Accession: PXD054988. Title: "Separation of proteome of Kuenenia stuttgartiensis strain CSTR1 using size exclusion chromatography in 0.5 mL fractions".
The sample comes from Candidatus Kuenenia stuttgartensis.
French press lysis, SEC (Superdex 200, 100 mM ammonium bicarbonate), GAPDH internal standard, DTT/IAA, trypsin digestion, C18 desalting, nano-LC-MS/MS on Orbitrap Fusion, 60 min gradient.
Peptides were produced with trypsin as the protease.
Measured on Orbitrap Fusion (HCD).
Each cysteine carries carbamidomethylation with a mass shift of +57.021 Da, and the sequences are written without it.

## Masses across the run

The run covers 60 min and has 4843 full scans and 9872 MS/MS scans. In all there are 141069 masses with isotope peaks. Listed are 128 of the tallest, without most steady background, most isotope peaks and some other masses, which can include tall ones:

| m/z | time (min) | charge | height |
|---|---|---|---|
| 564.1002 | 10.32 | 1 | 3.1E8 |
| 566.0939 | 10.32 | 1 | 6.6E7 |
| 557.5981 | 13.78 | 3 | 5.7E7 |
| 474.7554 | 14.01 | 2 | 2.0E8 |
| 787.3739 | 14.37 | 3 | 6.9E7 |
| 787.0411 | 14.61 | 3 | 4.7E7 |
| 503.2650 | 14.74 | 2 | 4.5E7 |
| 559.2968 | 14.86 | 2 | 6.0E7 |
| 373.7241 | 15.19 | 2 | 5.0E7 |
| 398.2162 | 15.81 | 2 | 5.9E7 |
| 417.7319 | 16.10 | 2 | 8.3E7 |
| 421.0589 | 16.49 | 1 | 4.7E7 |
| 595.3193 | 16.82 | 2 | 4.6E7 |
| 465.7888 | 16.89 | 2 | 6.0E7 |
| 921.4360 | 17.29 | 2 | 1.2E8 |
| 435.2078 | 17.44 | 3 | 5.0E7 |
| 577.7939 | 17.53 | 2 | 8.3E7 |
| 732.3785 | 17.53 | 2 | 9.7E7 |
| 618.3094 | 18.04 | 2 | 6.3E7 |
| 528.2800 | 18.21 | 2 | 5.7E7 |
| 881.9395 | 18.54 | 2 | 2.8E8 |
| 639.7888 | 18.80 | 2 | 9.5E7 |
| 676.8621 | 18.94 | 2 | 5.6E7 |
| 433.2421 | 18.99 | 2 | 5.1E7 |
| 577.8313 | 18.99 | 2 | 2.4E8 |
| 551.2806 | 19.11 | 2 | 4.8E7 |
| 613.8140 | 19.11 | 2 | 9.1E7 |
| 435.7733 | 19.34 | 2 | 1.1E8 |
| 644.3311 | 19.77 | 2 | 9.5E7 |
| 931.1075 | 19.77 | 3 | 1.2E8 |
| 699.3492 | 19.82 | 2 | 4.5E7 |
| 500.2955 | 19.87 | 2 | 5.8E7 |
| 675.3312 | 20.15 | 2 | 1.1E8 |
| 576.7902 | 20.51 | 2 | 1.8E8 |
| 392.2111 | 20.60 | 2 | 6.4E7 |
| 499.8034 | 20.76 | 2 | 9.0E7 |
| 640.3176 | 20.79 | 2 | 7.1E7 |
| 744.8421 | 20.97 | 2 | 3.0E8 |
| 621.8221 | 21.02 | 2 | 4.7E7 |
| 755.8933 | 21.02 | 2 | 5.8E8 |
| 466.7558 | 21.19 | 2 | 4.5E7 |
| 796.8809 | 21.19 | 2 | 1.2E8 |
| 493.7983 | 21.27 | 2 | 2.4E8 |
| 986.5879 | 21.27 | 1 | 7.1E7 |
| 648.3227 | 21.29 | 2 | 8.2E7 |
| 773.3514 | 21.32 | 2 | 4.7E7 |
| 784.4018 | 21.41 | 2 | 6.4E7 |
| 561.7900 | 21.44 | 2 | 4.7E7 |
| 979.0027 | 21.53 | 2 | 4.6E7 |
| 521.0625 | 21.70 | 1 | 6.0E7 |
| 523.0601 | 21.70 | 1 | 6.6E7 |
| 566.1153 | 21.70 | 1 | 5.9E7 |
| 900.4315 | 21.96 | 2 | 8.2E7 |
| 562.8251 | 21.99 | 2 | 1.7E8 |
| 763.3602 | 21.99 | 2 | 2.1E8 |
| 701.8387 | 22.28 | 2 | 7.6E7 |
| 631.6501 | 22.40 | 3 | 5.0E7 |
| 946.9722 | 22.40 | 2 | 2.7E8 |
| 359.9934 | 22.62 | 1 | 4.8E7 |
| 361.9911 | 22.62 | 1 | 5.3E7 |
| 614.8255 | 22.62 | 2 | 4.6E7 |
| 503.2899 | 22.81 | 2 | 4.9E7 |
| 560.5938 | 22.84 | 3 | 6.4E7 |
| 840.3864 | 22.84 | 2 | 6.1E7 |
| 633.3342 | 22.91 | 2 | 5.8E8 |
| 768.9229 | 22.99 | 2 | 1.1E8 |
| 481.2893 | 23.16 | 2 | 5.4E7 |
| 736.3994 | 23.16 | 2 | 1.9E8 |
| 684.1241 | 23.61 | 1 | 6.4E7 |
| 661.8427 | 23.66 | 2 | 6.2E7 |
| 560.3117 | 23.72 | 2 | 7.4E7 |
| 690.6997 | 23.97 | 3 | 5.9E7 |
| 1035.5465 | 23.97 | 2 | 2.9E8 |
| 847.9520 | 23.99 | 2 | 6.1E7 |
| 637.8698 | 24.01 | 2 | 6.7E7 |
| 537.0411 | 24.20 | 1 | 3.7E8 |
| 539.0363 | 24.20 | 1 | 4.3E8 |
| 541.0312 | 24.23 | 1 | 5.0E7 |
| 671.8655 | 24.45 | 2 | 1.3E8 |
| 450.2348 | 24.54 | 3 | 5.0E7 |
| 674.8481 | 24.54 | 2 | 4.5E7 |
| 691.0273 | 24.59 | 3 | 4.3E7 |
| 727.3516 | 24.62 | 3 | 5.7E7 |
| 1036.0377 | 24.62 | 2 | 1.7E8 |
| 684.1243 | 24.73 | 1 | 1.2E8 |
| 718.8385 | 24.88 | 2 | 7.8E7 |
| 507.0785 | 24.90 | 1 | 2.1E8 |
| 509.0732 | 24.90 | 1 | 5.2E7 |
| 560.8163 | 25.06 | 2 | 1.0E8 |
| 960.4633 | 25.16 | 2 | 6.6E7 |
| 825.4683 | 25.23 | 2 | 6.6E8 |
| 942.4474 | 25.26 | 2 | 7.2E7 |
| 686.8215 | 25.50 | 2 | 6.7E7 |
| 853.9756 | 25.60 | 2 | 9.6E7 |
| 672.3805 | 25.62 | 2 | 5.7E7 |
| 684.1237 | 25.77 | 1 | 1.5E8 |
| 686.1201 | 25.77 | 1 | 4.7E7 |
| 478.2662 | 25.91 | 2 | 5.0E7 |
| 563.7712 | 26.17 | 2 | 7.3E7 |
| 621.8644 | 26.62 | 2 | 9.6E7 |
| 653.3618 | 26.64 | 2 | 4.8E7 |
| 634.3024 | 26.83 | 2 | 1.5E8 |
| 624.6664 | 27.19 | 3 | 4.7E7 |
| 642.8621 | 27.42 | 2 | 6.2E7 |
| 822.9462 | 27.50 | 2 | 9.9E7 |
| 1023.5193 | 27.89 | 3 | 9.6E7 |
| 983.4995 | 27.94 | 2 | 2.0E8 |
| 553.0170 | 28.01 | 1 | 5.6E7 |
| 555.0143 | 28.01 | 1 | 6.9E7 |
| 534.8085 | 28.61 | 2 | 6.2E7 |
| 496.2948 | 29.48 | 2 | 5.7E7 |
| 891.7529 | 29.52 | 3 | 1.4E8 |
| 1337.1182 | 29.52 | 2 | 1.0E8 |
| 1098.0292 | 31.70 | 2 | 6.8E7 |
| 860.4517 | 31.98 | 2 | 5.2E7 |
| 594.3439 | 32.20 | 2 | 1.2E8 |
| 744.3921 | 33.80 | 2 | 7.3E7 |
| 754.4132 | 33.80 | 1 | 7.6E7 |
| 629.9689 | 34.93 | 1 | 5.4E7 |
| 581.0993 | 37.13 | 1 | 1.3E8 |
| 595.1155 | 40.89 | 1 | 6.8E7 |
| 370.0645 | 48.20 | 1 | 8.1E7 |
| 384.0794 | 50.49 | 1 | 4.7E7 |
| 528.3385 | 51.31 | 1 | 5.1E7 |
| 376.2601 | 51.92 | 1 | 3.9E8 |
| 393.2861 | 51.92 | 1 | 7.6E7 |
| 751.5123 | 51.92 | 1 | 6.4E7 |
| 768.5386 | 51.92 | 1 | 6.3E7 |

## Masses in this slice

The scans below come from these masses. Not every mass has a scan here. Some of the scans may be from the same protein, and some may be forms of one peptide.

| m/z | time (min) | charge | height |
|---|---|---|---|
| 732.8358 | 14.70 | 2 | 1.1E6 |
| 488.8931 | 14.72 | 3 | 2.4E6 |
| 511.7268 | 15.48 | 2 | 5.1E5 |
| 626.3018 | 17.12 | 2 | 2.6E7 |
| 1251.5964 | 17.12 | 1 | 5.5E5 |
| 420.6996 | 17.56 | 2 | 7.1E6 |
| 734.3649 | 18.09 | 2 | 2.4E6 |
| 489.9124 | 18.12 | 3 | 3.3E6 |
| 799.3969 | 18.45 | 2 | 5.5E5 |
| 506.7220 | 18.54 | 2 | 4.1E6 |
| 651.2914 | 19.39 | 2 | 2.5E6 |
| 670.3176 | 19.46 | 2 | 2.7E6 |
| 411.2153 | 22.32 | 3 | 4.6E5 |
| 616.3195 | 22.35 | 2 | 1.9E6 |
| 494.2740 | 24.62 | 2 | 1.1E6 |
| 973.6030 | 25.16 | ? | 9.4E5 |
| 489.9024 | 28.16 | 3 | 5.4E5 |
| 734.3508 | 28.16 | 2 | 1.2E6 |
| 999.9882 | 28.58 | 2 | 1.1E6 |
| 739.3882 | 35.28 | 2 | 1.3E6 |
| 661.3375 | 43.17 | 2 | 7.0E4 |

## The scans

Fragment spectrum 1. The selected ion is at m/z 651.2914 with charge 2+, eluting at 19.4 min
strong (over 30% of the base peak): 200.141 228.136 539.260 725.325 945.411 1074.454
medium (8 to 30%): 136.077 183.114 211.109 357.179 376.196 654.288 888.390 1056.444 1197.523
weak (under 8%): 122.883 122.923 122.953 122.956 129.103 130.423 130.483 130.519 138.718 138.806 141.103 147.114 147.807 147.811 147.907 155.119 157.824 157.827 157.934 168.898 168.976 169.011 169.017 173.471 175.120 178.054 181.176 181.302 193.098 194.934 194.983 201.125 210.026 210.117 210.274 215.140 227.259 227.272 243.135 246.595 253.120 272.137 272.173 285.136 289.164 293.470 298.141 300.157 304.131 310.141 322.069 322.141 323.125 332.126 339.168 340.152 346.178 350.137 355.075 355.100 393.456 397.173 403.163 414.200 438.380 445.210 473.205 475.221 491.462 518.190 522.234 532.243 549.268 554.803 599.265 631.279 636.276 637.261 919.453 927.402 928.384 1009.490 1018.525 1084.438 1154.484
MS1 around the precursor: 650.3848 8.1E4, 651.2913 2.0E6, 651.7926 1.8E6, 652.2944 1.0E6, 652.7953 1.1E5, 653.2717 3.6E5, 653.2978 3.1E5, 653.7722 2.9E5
Potential peptides:
1. NLEGYADYSNR (99%)
Protein: SWIM-type domain-containing protein (KsCSTR_22640, Q1Q3F2, Kuenenia stuttgartiensis)
Assignments: [(945.411, "y8"), (1074.454, "y9"), (200.141, "a2"), (539.260, "y4"), (725.325, "y6"), (228.136, "b2"), (654.288, "y5"), (888.390, "y7"), (357.179, "b3"), (1056.444, "y9-H2O"), (211.109, "b2-NH3"), (136.077, "Y immonium"), (376.196, "y3"), (175.120, "y1"), (340.152, "b3-NH3"), (332.126, "EGY-H2O internal"), (414.200, "b4"), (215.140, "LE-CO internal"), (928.384, "y8-NH3"), (243.135, "LE internal"), (289.164, "y2"), (350.137, "EGY internal"), (339.168, "b3-H2O"), (272.137, "y2-NH3"), (927.402, "y8-H2O"), (522.234, "y4-NH3"), (397.173, "b4-NH3"), (300.157, "LEG internal"), (473.205, "y8 2+"), (631.279, "b6-NH3"), (637.261, "y5-NH3"), (636.276, "y5-H2O")]

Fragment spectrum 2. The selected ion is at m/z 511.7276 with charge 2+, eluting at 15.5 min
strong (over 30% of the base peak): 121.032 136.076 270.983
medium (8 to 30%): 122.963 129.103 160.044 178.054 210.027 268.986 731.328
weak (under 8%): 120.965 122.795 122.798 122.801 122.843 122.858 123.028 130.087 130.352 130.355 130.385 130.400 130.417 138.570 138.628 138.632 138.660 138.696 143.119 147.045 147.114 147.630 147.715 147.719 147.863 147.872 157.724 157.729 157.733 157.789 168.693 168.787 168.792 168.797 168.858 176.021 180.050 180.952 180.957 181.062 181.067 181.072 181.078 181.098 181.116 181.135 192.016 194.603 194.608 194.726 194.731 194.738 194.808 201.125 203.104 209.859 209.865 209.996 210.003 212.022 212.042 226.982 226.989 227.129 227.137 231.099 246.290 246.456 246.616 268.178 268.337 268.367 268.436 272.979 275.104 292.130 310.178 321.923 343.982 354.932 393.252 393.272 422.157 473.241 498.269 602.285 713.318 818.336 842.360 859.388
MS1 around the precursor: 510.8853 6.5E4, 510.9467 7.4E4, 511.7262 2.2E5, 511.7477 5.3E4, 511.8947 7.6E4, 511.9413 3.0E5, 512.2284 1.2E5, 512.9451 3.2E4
Potential peptides:
1. YQEEYYK (99%)
Protein: Cytochrome c family protein (KsCSTR_29640, Q1Q5N8, Kuenenia stuttgartiensis)
Assignments: [(136.076, "Y immonium"), (129.103, "y1-H2O"), (731.328, "y5"), (842.360, "y6-NH3"), (147.114, "y1"), (310.178, "y2"), (859.388, "y6"), (473.241, "y3"), (292.130, "b2"), (130.087, "y1-NH3"), (713.318, "y5-H2O"), (602.285, "y4"), (275.104, "b2-NH3")]

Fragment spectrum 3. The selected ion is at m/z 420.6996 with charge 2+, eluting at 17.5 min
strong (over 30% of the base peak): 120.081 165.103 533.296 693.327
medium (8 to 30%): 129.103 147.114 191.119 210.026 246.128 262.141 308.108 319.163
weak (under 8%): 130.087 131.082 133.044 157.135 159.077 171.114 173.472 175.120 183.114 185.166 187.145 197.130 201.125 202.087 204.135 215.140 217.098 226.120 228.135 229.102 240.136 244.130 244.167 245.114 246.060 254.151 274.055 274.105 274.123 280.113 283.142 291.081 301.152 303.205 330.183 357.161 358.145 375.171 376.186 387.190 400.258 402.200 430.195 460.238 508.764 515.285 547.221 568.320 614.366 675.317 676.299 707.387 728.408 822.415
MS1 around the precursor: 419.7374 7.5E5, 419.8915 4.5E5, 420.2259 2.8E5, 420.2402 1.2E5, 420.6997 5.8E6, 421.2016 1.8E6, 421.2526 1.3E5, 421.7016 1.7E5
Potential peptides:
1. FCITGDK (80%)
Protein: Cytochrome c family protein (KsCSTR_29640, Q1Q5N8, Kuenenia stuttgartiensis), if the peptide is right
Assignments: [(120.081, "F immonium"), (533.296, "y5"), (693.327, "y6"), (319.163, "y3"), (246.128, "CI-CO internal"), (308.108, "b2"), (147.114, "y1"), (129.103, "y1-H2O"), (262.141, "y2"), (130.087, "y1-NH3"), (274.123, "CI internal"), (280.113, "a2"), (215.140, "IT internal"), (402.200, "y4-H2O"), (274.105, "TGD internal"), (375.171, "CIT internal"), (133.044, "C(cam) immonium"), (387.190, "ITGD internal"), (515.285, "y5-H2O"), (676.299, "y6-NH3"), (187.145, "IT-CO internal"), (244.130, "y2-H2O"), (675.317, "y6-H2O"), (301.152, "y3-H2O"), (357.161, "CIT-H2O internal"), (159.077, "TG internal"), (131.082, "TG-CO internal"), (197.130, "IT-H2O internal"), (245.114, "y2-NH3")]

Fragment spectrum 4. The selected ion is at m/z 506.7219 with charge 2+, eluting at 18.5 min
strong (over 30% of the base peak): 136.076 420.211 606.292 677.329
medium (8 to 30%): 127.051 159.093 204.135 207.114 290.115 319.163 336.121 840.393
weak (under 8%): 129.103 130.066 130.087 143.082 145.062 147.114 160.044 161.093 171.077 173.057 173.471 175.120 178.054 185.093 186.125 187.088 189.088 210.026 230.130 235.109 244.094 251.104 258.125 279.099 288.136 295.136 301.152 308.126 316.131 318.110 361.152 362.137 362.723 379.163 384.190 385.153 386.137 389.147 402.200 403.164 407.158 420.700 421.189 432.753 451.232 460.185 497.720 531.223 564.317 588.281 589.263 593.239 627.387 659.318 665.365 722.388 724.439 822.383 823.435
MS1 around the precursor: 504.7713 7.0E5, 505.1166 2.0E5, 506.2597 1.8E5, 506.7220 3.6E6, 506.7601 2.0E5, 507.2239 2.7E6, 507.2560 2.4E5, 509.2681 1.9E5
Potential peptides:
1. GDYAWTDGK (99%)
Protein: Cytochrome c family protein (KsCSTR_29640, Q1Q5N8, Kuenenia stuttgartiensis)
Assignments: [(136.076, "Y immonium"), (606.292, "y5"), (677.329, "y6"), (420.211, "y4"), (204.135, "y2"), (319.163, "y3"), (336.121, "b3"), (840.393, "y7"), (207.114, "YA-CO internal"), (159.093, "W immonium"), (588.281, "y5-H2O"), (173.057, "b2"), (235.109, "YA internal"), (129.103, "y1-H2O"), (251.104, "DY-CO internal"), (258.125, "AW internal"), (402.200, "y4-H2O"), (145.062, "a2"), (659.318, "y6-H2O"), (407.158, "b4"), (186.125, "y2-H2O"), (147.114, "y1"), (318.110, "b3-H2O"), (589.263, "y5-NH3"), (379.163, "a4"), (301.152, "y3-H2O"), (389.147, "b4-H2O"), (308.126, "a3"), (279.099, "DY internal"), (130.087, "y1-NH3"), (403.164, "WTD internal"), (497.720, "prec-H2O 2+"), (288.136, "WT internal"), (460.185, "WTDG internal"), (295.136, "y5-NH3 2+"), (385.153, "WTD-H2O internal"), (230.130, "AW-CO internal"), (822.383, "y7-H2O"), (421.189, "YAW internal"), (420.700, "y7 2+"), (593.239, "b5")]

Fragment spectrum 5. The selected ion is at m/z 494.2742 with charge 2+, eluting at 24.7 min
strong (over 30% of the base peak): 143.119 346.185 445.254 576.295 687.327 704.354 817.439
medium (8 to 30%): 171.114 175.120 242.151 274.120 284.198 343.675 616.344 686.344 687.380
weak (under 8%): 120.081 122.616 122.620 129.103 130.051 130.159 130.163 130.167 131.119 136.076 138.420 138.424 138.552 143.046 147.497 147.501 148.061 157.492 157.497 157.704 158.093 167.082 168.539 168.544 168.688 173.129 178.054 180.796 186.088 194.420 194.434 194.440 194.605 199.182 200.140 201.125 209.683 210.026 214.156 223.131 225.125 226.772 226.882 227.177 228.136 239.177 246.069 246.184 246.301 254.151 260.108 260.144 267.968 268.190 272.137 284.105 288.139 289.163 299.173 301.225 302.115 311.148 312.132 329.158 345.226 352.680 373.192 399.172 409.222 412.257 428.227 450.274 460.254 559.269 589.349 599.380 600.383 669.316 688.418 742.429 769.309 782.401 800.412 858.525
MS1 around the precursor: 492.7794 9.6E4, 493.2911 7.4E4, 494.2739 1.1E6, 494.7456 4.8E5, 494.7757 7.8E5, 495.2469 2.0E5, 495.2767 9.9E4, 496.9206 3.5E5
Potential peptides:
1. GLLQMVGNR (99%)
Protein: Small ribosomal subunit protein uS15 (rpsO, Q1PVN3, Kuenenia stuttgartiensis)
Assignments: [(576.295, "y5"), (704.354, "y6"), (445.254, "y4"), (346.185, "y3"), (143.119, "a2"), (817.439, "y7"), (687.327, "y6-NH3"), (242.151, "LQ internal"), (171.114, "b2"), (284.198, "b3"), (175.120, "y1"), (329.158, "y3-NH3"), (559.269, "y5-NH3"), (289.163, "y2"), (428.227, "y4-NH3"), (158.093, "y1-NH3"), (288.139, "MVG internal"), (199.182, "LL-CO internal"), (260.108, "QM internal"), (800.412, "y7-NH3"), (373.192, "LQM internal"), (272.137, "y2-NH3"), (223.131, "y4 2+"), (412.257, "b4"), (227.177, "LL internal"), (409.222, "y7 2+"), (352.680, "y6 2+"), (214.156, "LQ-CO internal")]

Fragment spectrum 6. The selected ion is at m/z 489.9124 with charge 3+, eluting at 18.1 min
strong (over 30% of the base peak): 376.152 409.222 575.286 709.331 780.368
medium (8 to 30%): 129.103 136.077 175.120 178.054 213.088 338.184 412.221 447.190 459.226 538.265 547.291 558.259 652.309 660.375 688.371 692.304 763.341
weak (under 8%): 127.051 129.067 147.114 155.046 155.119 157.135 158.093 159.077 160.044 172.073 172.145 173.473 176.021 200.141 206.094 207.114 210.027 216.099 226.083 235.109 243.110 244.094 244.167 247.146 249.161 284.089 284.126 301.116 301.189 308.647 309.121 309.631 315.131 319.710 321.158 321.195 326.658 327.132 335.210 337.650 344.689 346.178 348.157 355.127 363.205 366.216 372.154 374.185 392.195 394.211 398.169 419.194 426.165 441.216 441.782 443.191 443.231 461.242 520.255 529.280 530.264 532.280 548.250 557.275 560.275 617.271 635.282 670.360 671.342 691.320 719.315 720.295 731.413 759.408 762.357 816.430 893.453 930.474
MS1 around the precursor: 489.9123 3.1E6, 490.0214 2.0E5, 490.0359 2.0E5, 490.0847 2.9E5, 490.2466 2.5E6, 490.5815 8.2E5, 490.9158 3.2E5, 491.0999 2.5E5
Potential peptides:
1. KAPDYIAGNEAYR (99%)
Protein: Cytochrome c family protein (KsCSTR_29640, Q1Q5N8, Kuenenia stuttgartiensis)
Assignments: [(780.368, "y7"), (709.331, "y6"), (575.286, "b5"), (376.152, "PDY internal"), (409.222, "y3"), (688.371, "b6"), (763.341, "y7-NH3"), (652.309, "y5"), (538.265, "y4"), (692.304, "y6-NH3"), (338.184, "y2"), (136.077, "Y immonium"), (175.120, "y1"), (412.221, "b4"), (558.259, "b5-NH3"), (213.088, "PD internal"), (447.190, "APDY internal"), (547.291, "a5"), (660.375, "a6"), (321.158, "y2-NH3"), (557.275, "b5-H2O"), (560.275, "PDYIA internal"), (520.255, "y4-H2O"), (635.282, "y5-NH3"), (530.264, "b10 2+"), (394.211, "b4-H2O"), (172.073, "GN internal"), (244.094, "NE internal"), (671.342, "b6-NH3"), (816.430, "b8"), (372.154, "AGNE internal"), (158.093, "y1-NH3"), (759.408, "b7"), (301.116, "GNE internal"), (284.126, "APD internal"), (893.453, "y8"), (129.067, "AG internal"), (670.360, "b6-H2O"), (200.141, "b2"), (392.195, "y3-NH3"), (930.474, "b9"), (243.110, "AGN internal"), (207.114, "AY-CO internal"), (226.083, "NE-H2O internal"), (762.357, "y7-H2O"), (691.320, "y6-H2O"), (315.131, "NEA internal"), (344.689, "b6 2+"), (172.145, "a2"), (235.109, "AY internal"), (731.413, "a7"), (326.658, "y5 2+"), (216.099, "NE-CO internal")]

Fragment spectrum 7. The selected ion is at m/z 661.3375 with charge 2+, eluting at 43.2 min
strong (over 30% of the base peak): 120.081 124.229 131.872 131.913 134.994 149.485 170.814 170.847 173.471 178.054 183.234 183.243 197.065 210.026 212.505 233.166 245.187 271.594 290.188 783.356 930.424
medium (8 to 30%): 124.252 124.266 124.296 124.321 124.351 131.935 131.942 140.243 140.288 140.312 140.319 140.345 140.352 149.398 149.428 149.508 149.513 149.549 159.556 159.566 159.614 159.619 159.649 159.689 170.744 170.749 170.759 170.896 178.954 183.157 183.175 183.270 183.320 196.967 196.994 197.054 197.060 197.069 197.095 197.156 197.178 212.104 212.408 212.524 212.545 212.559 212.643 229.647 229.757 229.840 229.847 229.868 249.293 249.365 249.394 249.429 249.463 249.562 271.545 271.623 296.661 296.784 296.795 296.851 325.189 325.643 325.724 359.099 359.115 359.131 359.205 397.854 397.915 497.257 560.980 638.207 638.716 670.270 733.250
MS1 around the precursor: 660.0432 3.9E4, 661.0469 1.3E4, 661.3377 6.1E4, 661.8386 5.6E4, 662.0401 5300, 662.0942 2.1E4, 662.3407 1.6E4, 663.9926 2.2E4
Potential peptides:
1. LDDDPNLFFLL (55%)
Protein: SWIM-type domain-containing protein (KsCSTR_22640, Q1Q3F2, Kuenenia stuttgartiensis), if the peptide is right
Assignments: [(120.081, "F immonium"), (245.187, "y2"), (783.356, "b7"), (930.424, "b8"), (670.270, "b6")]

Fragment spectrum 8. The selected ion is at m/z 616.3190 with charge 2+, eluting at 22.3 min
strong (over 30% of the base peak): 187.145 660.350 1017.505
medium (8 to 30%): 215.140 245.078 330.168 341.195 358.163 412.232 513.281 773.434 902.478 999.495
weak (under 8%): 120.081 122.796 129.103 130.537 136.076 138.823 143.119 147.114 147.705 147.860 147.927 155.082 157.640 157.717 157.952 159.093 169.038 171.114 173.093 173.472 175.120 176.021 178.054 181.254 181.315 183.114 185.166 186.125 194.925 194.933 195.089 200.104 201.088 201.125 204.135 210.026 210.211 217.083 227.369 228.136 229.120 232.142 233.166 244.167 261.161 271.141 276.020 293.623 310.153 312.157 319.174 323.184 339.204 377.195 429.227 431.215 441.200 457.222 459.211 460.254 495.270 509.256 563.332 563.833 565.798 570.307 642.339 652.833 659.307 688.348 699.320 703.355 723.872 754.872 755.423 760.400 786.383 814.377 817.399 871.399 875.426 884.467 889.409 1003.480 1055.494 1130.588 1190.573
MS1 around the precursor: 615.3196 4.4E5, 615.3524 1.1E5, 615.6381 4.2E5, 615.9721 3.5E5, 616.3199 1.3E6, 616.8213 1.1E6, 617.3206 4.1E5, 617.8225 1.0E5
Potential peptides:
1. TLDELFTAHGK (99%)
Protein: SWIM-type domain-containing protein (KsCSTR_22640, Q1Q3F2, Kuenenia stuttgartiensis)
Assignments: [(187.145, "a2"), (1017.505, "y9"), (660.350, "y6"), (215.140, "b2"), (773.434, "y7"), (341.195, "y3"), (513.281, "y5"), (902.478, "y8"), (330.168, "b3"), (245.078, "DE internal"), (412.232, "y4"), (358.163, "LDE internal"), (999.495, "y9-H2O"), (204.135, "y2"), (459.211, "b4"), (120.081, "F immonium"), (233.166, "LF-CO internal"), (173.093, "TA internal"), (129.103, "y1-H2O"), (884.467, "y8-H2O"), (229.120, "LD internal"), (642.339, "y6-H2O"), (441.200, "b4-H2O"), (509.256, "y9 2+"), (457.222, "FTAH internal"), (195.089, "HG internal"), (217.083, "DE-CO internal"), (312.157, "b3-H2O"), (186.125, "y2-H2O"), (147.114, "y1"), (431.215, "a4"), (565.798, "y10 2+"), (261.161, "LF internal"), (1130.588, "y10"), (201.125, "LD-CO internal"), (310.153, "TAH internal"), (323.184, "y3-H2O"), (155.082, "TA-H2O internal"), (755.423, "y7-H2O"), (495.270, "y5-H2O")]

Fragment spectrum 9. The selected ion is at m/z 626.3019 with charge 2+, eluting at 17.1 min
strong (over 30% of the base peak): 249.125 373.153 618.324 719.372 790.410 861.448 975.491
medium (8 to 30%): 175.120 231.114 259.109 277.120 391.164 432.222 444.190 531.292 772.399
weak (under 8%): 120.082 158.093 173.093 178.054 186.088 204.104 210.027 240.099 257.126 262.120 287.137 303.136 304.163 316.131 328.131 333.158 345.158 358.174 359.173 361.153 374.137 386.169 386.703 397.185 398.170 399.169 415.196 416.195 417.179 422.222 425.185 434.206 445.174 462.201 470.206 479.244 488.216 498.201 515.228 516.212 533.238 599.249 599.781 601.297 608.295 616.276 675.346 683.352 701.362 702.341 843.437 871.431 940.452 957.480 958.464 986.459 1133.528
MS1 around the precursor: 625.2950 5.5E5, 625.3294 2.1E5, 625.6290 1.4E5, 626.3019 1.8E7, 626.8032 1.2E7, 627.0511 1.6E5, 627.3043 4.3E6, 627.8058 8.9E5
Potential peptides:
1. EFNAATSVQER (99%)
Protein: Cytochrome c family protein (KsCSTR_29640, Q1Q5N8, Kuenenia stuttgartiensis)
Assignments: [(719.372, "y6"), (790.410, "y7"), (373.153, "b3-H2O"), (975.491, "y9"), (618.324, "y5"), (861.448, "y8"), (249.125, "a2"), (444.190, "b4-H2O"), (259.109, "b2-H2O"), (432.222, "y3"), (531.292, "y4"), (391.164, "b3"), (277.120, "b2"), (175.120, "y1"), (772.399, "y7-H2O"), (186.088, "NA internal"), (120.082, "F immonium"), (158.093, "y1-NH3"), (262.120, "FN internal"), (462.201, "b4"), (958.464, "y9-NH3"), (304.163, "y2"), (415.196, "y3-NH3"), (701.362, "y6-H2O"), (843.437, "y8-H2O"), (515.228, "b5-H2O"), (333.158, "FNA internal"), (257.126, "NAA internal"), (957.480, "y9-H2O"), (374.137, "b3-NH3"), (616.276, "b6-H2O"), (422.222, "y8-H2O 2+"), (533.238, "b5"), (434.206, "a4"), (386.703, "y7-H2O 2+"), (702.341, "y6-NH3"), (516.212, "b5-NH3"), (287.137, "y2-NH3"), (445.174, "b4-NH3"), (601.297, "y5-NH3"), (479.244, "y9-H2O 2+"), (358.174, "NAAT internal"), (173.093, "AT internal")]

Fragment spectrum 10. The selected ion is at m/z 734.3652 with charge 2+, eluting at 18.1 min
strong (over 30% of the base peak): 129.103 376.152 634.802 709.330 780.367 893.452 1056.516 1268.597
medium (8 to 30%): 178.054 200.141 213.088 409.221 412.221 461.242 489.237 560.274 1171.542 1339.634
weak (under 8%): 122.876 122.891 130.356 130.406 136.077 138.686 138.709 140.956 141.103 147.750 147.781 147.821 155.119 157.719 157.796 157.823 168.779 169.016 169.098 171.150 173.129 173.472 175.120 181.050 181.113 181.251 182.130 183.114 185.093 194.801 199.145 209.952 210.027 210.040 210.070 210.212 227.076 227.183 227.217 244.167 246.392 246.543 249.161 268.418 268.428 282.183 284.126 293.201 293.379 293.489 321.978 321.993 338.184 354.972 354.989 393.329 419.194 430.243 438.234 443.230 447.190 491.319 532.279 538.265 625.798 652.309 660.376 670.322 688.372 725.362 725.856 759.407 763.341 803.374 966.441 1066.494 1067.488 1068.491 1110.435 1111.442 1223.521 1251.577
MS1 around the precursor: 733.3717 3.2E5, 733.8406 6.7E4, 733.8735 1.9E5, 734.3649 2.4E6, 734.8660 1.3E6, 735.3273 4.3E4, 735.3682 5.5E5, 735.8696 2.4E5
The same neutral mass as scan 6, in a different charge state and at about the same time. Shared peaks include scan 6's y1, y2, y3, y4, y5, y6, y7 and y8.
Potential peptides:
1. KAPDYIAGNEAYR (99%)
Protein: Cytochrome c family protein (KsCSTR_29640, Q1Q5N8, Kuenenia stuttgartiensis)
Assignments: [(780.367, "y7"), (1268.597, "y11"), (634.802, "y11 2+"), (1056.516, "y9"), (709.330, "y6"), (893.452, "y8"), (376.152, "PDY internal"), (1171.542, "y10"), (213.088, "PD internal"), (1339.634, "y12"), (489.237, "PDYI internal"), (200.141, "b2"), (560.274, "PDYIA internal"), (412.221, "b4"), (409.221, "y3"), (670.322, "y12 2+"), (175.120, "y1"), (447.190, "APDY internal"), (652.309, "y5"), (284.126, "APD internal"), (182.130, "b2-H2O"), (185.093, "PD-CO internal"), (538.265, "y4"), (136.077, "Y immonium"), (725.856, "prec-NH3 2+"), (725.362, "prec-H2O 2+"), (183.114, "b2-NH3"), (338.184, "y2"), (169.098, "AP internal"), (660.376, "a6"), (688.372, "b6"), (763.341, "y7-NH3"), (625.798, "y11-H2O 2+"), (141.103, "AP-CO internal"), (759.407, "b7"), (1251.577, "y11-NH3")]

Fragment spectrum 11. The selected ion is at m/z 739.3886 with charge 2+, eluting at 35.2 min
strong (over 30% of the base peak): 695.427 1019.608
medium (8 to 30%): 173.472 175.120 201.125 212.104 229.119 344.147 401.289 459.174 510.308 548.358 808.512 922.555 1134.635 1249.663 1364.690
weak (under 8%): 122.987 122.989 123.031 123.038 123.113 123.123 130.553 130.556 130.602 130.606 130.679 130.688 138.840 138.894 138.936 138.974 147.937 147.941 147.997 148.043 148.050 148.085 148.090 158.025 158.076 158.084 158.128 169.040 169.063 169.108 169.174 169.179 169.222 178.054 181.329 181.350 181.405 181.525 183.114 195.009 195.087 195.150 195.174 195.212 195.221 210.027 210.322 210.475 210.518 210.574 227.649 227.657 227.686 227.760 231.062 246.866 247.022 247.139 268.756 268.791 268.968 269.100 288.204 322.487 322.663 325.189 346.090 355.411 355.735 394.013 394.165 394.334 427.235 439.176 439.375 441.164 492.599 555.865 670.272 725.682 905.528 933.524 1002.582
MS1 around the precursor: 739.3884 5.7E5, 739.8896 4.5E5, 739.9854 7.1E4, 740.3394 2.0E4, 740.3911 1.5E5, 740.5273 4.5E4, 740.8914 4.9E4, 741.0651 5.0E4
Potential peptides:
1. LDDDPNLFFLLR (99%)
Protein: SWIM-type domain-containing protein (KsCSTR_22640, Q1Q3F2, Kuenenia stuttgartiensis)
Assignments: [(1019.608, "y8"), (695.427, "y5"), (548.358, "y4"), (229.119, "b2"), (922.555, "y7"), (1249.663, "y10"), (808.512, "y6"), (201.125, "a2"), (1364.690, "y11"), (459.174, "b4"), (212.104, "PN internal"), (401.289, "y3"), (175.120, "y1"), (1134.635, "y9"), (344.147, "b3"), (510.308, "y8 2+"), (325.189, "PNL internal"), (288.204, "y2"), (346.090, "DDD internal"), (1002.582, "y8-NH3"), (670.272, "b6"), (231.062, "DD internal"), (441.164, "b4-H2O"), (905.528, "y7-NH3")]

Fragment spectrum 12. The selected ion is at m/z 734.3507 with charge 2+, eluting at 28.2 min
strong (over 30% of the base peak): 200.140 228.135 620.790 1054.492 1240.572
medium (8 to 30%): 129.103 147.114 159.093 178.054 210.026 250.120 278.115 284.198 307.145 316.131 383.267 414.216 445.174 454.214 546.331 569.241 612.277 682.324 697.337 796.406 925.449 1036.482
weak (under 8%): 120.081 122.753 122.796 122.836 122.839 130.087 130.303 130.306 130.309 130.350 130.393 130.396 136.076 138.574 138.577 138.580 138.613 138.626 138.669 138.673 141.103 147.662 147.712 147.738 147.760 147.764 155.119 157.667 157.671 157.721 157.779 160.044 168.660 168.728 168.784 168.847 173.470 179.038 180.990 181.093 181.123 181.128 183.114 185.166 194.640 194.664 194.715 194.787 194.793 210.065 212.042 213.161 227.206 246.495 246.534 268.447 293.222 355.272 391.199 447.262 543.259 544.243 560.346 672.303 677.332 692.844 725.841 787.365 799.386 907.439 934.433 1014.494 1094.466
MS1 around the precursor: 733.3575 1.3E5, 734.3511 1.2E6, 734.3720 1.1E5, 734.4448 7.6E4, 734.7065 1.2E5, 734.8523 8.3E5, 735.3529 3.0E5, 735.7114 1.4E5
Potential peptides:
1. NIWEEVKDFCK (99%)
Protein: SWIM-type domain-containing protein (KsCSTR_22640, Q1Q3F2, Kuenenia stuttgartiensis)
Assignments: [(200.140, "a2"), (1240.572, "y9"), (620.790, "y9 2+"), (1054.492, "y8"), (228.135, "b2"), (925.449, "y7"), (159.093, "W immonium"), (697.337, "y5"), (569.241, "y4"), (796.406, "y6"), (612.277, "y9-NH3 2+"), (454.214, "y3"), (129.103, "y1-H2O"), (307.145, "y2"), (445.174, "WEE internal"), (1036.482, "y8-H2O"), (316.131, "WE internal"), (414.216, "b3"), (147.114, "y1"), (907.439, "y7-H2O"), (391.199, "KDF internal"), (544.243, "WEEV internal"), (120.081, "F immonium"), (677.332, "y10 2+"), (1014.494, "b8"), (130.087, "y1-NH3"), (725.841, "prec-NH3 2+"), (672.303, "b5"), (543.259, "b4")]

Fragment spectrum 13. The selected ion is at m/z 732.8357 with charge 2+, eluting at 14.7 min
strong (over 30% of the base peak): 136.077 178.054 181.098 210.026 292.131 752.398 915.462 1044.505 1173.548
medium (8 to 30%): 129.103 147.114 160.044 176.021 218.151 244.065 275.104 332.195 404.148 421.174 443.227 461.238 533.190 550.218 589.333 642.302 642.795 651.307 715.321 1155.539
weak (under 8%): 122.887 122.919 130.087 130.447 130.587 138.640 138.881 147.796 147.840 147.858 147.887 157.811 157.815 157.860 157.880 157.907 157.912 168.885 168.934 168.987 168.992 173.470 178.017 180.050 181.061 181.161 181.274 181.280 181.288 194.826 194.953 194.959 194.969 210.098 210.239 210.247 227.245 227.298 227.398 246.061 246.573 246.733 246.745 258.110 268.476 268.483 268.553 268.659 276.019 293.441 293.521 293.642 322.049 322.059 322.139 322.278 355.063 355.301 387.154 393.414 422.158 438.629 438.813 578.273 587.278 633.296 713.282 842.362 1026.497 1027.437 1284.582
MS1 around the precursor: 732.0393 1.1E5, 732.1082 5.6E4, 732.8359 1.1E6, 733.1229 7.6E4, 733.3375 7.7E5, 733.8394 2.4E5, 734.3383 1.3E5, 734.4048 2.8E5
Relative to scan 2, the neutral mass is about 442.22 Da heavier. Shared peaks include scan 2's b2 and y1. Shifted by that mass: scan 2's y2 to 752.398 (y6 here), y3 to 915.462 (y7 here), y4 to 1044.505 (y8 here), y5 to 1173.548 (y9 here).
Potential peptides:
1. YQEEYYKENAK (99%)
Protein: Cytochrome c family protein (KsCSTR_29640, Q1Q5N8, Kuenenia stuttgartiensis)
Assignments: [(136.077, "Y immonium"), (1173.548, "y9"), (292.131, "b2"), (915.462, "y7"), (752.398, "y6"), (1044.505, "y8"), (642.795, "y10-NH3 2+"), (275.104, "b2-NH3"), (589.333, "y5"), (421.174, "b3"), (642.302, "y10-H2O 2+"), (461.238, "y4"), (1155.539, "y9-H2O"), (129.103, "y1-H2O"), (443.227, "y4-H2O"), (147.114, "y1"), (332.195, "y3"), (651.307, "y10 2+"), (550.218, "b4"), (218.151, "y2"), (404.148, "b3-NH3"), (533.190, "b4-NH3"), (587.278, "y9 2+"), (1284.582, "y10-NH3"), (422.158, "EEY internal"), (258.110, "QE internal"), (578.273, "y9-H2O 2+"), (713.282, "b5"), (1026.497, "y8-H2O"), (130.087, "y1-NH3"), (387.154, "QEE internal")]

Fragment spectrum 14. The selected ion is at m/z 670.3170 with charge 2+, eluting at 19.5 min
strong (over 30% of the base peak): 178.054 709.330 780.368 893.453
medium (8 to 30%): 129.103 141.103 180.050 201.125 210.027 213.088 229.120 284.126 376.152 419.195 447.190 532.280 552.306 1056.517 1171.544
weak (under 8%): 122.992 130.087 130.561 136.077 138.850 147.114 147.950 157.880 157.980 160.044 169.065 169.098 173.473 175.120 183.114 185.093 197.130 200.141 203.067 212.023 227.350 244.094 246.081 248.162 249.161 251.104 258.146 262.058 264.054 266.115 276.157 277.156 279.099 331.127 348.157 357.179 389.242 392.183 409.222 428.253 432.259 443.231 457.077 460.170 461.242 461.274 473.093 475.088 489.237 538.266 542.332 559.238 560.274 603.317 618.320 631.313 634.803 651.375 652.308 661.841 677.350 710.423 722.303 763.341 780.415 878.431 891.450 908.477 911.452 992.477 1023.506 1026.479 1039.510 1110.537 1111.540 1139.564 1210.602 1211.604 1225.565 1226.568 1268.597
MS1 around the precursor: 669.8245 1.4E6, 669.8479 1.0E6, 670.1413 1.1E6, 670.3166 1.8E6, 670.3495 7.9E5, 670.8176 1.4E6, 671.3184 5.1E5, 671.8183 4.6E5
Relative to scan 6, the neutral mass is about 128.10 Da lighter. The peaks in common include scan 6's y1, y3, y4, y5, y6, y7 and y8. Moved by the same mass: scan 6's b4 to 284.126 (b3 here), b5 to 447.190 (b4 here), b6 to 560.274 (b5 here), b7 to 631.313 (b6 here).
Potential peptides:
1. APDYIAGNEAYR (99%)
Protein: Cytochrome c family protein (KsCSTR_29640, Q1Q5N8, Kuenenia stuttgartiensis)
Assignments: [(780.368, "y7"), (893.453, "y8"), (709.330, "y6"), (1171.544, "y10"), (376.152, "PDY internal"), (1056.517, "y9"), (284.126, "b3"), (213.088, "PD internal"), (419.195, "a4"), (447.190, "b4"), (532.280, "a5"), (141.103, "a2"), (560.274, "b5"), (634.803, "y11 2+"), (169.098, "b2"), (409.222, "y3"), (489.237, "PDYI internal"), (175.120, "y1"), (652.308, "y5"), (136.077, "Y immonium"), (251.104, "DY-CO internal"), (249.161, "YI-CO internal"), (244.094, "NE internal"), (279.099, "DY internal"), (266.115, "b3-H2O"), (631.313, "b6"), (392.183, "DYI internal"), (763.341, "y7-NH3"), (538.266, "y4"), (277.156, "YI internal"), (1268.597, "y11"), (185.093, "PD-CO internal"), (603.317, "a6")]
Probable co-eluting peptide: LDSDQEVYIEK (2+), giving y1 147.114, b2 229.120, y2 276.157, y3 389.242, y4 552.306, b5 559.238, y5 651.375, y6 780.415, y7 908.477, y8 1023.506, y9 1110.537, y10 1225.565

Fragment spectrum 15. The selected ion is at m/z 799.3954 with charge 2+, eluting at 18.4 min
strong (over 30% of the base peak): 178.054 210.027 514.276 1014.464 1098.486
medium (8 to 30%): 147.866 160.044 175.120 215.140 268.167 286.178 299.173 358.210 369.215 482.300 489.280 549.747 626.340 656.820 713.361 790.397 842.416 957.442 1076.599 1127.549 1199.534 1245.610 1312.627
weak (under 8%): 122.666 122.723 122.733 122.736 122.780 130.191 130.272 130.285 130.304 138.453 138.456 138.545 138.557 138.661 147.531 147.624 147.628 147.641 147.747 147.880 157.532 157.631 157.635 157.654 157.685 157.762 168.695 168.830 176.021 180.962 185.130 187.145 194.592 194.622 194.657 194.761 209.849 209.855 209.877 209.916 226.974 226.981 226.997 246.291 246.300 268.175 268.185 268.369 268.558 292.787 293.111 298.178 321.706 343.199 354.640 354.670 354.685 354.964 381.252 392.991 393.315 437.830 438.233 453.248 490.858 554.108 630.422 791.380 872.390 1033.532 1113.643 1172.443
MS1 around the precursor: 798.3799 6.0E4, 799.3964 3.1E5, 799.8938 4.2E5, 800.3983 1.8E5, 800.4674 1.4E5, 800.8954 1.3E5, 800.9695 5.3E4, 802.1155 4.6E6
Potential peptides:
1. LATLTPEENDPNQR (99%)
Protein: Cytochrome c family protein (KsCSTR_29640, Q1Q5N8, Kuenenia stuttgartiensis)
Assignments: [(1098.486, "y9"), (514.276, "y4"), (268.167, "b3-H2O"), (549.747, "y9 2+"), (1199.534, "y10"), (286.178, "b3"), (1312.627, "y11"), (656.820, "y11 2+"), (482.300, "b5-H2O"), (790.397, "prec-H2O 2+"), (175.120, "y1"), (872.390, "y7"), (185.130, "b2"), (381.252, "b4-H2O")]

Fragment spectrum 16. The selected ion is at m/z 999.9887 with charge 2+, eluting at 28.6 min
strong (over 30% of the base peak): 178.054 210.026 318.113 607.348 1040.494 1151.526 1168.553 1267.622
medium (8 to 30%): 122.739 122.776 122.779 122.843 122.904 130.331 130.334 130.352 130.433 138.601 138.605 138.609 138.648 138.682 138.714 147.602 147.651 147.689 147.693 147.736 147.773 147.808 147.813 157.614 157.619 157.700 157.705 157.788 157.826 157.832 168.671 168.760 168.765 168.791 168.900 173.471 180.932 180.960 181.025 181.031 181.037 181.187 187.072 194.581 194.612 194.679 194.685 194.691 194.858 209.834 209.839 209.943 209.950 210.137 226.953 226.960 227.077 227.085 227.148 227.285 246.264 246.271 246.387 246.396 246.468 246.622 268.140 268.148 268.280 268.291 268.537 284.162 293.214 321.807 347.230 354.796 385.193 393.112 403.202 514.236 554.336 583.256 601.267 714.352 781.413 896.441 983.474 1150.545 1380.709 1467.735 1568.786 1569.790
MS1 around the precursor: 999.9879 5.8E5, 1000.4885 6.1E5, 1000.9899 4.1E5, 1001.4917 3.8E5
Potential peptides:
1. EGMITSLVQGSDSSPYSIK (99%)
Protein: SWIM-type domain-containing protein (KsCSTR_22640, Q1Q3F2, Kuenenia stuttgartiensis)
Assignments: [(1040.494, "y10"), (1267.622, "y12"), (1151.526, "y11-NH3"), (318.113, "b3"), (607.348, "y5"), (1168.553, "y11"), (1467.735, "y14"), (1569.790, "y15 iso1"), (781.413, "y7"), (983.474, "y9"), (1568.786, "y15"), (187.072, "b2"), (714.352, "b7-H2O"), (601.267, "b6-H2O"), (347.230, "y3"), (1150.545, "y11-H2O"), (1380.709, "y13"), (514.236, "b5-H2O"), (403.202, "GMIT internal"), (896.441, "y8")]

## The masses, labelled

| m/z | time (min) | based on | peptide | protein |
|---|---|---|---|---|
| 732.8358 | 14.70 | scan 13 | YQEEYYKENAK | Cytochrome c family protein (Q1Q5N8) |
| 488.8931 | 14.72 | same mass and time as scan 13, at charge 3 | YQEEYYKENAK | Cytochrome c family protein (Q1Q5N8) |
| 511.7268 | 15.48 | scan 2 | YQEEYYK | Cytochrome c family protein (Q1Q5N8) |
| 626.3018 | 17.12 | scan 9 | EFNAATSVQER | Cytochrome c family protein (Q1Q5N8) |
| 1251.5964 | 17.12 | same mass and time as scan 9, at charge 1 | EFNAATSVQER | Cytochrome c family protein (Q1Q5N8) |
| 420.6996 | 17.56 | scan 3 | FCITGDK (uncertain) | Cytochrome c family protein (Q1Q5N8), if the peptide is right |
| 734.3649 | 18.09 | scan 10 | KAPDYIAGNEAYR | Cytochrome c family protein (Q1Q5N8) |
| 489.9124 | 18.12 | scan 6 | KAPDYIAGNEAYR | Cytochrome c family protein (Q1Q5N8) |
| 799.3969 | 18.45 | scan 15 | LATLTPEENDPNQR | Cytochrome c family protein (Q1Q5N8) |
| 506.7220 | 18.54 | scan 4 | GDYAWTDGK | Cytochrome c family protein (Q1Q5N8) |
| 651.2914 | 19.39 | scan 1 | NLEGYADYSNR | SWIM-type domain-containing protein (Q1Q3F2) |
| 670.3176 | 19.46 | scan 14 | APDYIAGNEAYR | Cytochrome c family protein (Q1Q5N8) |
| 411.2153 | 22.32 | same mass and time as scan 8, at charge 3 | TLDELFTAHGK | SWIM-type domain-containing protein (Q1Q3F2) |
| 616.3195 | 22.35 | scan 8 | TLDELFTAHGK | SWIM-type domain-containing protein (Q1Q3F2) |
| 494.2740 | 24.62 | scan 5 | GLLQMVGNR | rpsO |
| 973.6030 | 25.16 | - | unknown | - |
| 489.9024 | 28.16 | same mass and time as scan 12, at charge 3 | NIWEEVKDFCK | SWIM-type domain-containing protein (Q1Q3F2) |
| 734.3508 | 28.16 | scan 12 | NIWEEVKDFCK | SWIM-type domain-containing protein (Q1Q3F2) |
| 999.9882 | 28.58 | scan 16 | EGMITSLVQGSDSSPYSIK | SWIM-type domain-containing protein (Q1Q3F2) |
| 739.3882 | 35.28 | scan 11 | LDDDPNLFFLLR | SWIM-type domain-containing protein (Q1Q3F2) |
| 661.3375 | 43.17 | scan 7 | LDDDPNLFFLL (uncertain) | SWIM-type domain-containing protein (Q1Q3F2), if the peptide is right |

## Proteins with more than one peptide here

- Scans 1, 8, 11, 12 and 16: 5 peptides of SWIM-type domain-containing protein (KsCSTR_22640, Q1Q3F2, Kuenenia stuttgartiensis). These scans cover residues 55-65, 85-103, 112-122, 139-149 and 185-196 of its 330 residues. Scan 7 may belong here too.
- Scans 2, 4, 6, 9, 10, 13, 14 and 15: 7 peptides of Cytochrome c family protein (KsCSTR_29640, Q1Q5N8, Kuenenia stuttgartiensis). These scans cover residues 34-44, 49-59, 83-91, 170-183 and 235-247 of its 363 residues. Scan 3 may belong here too.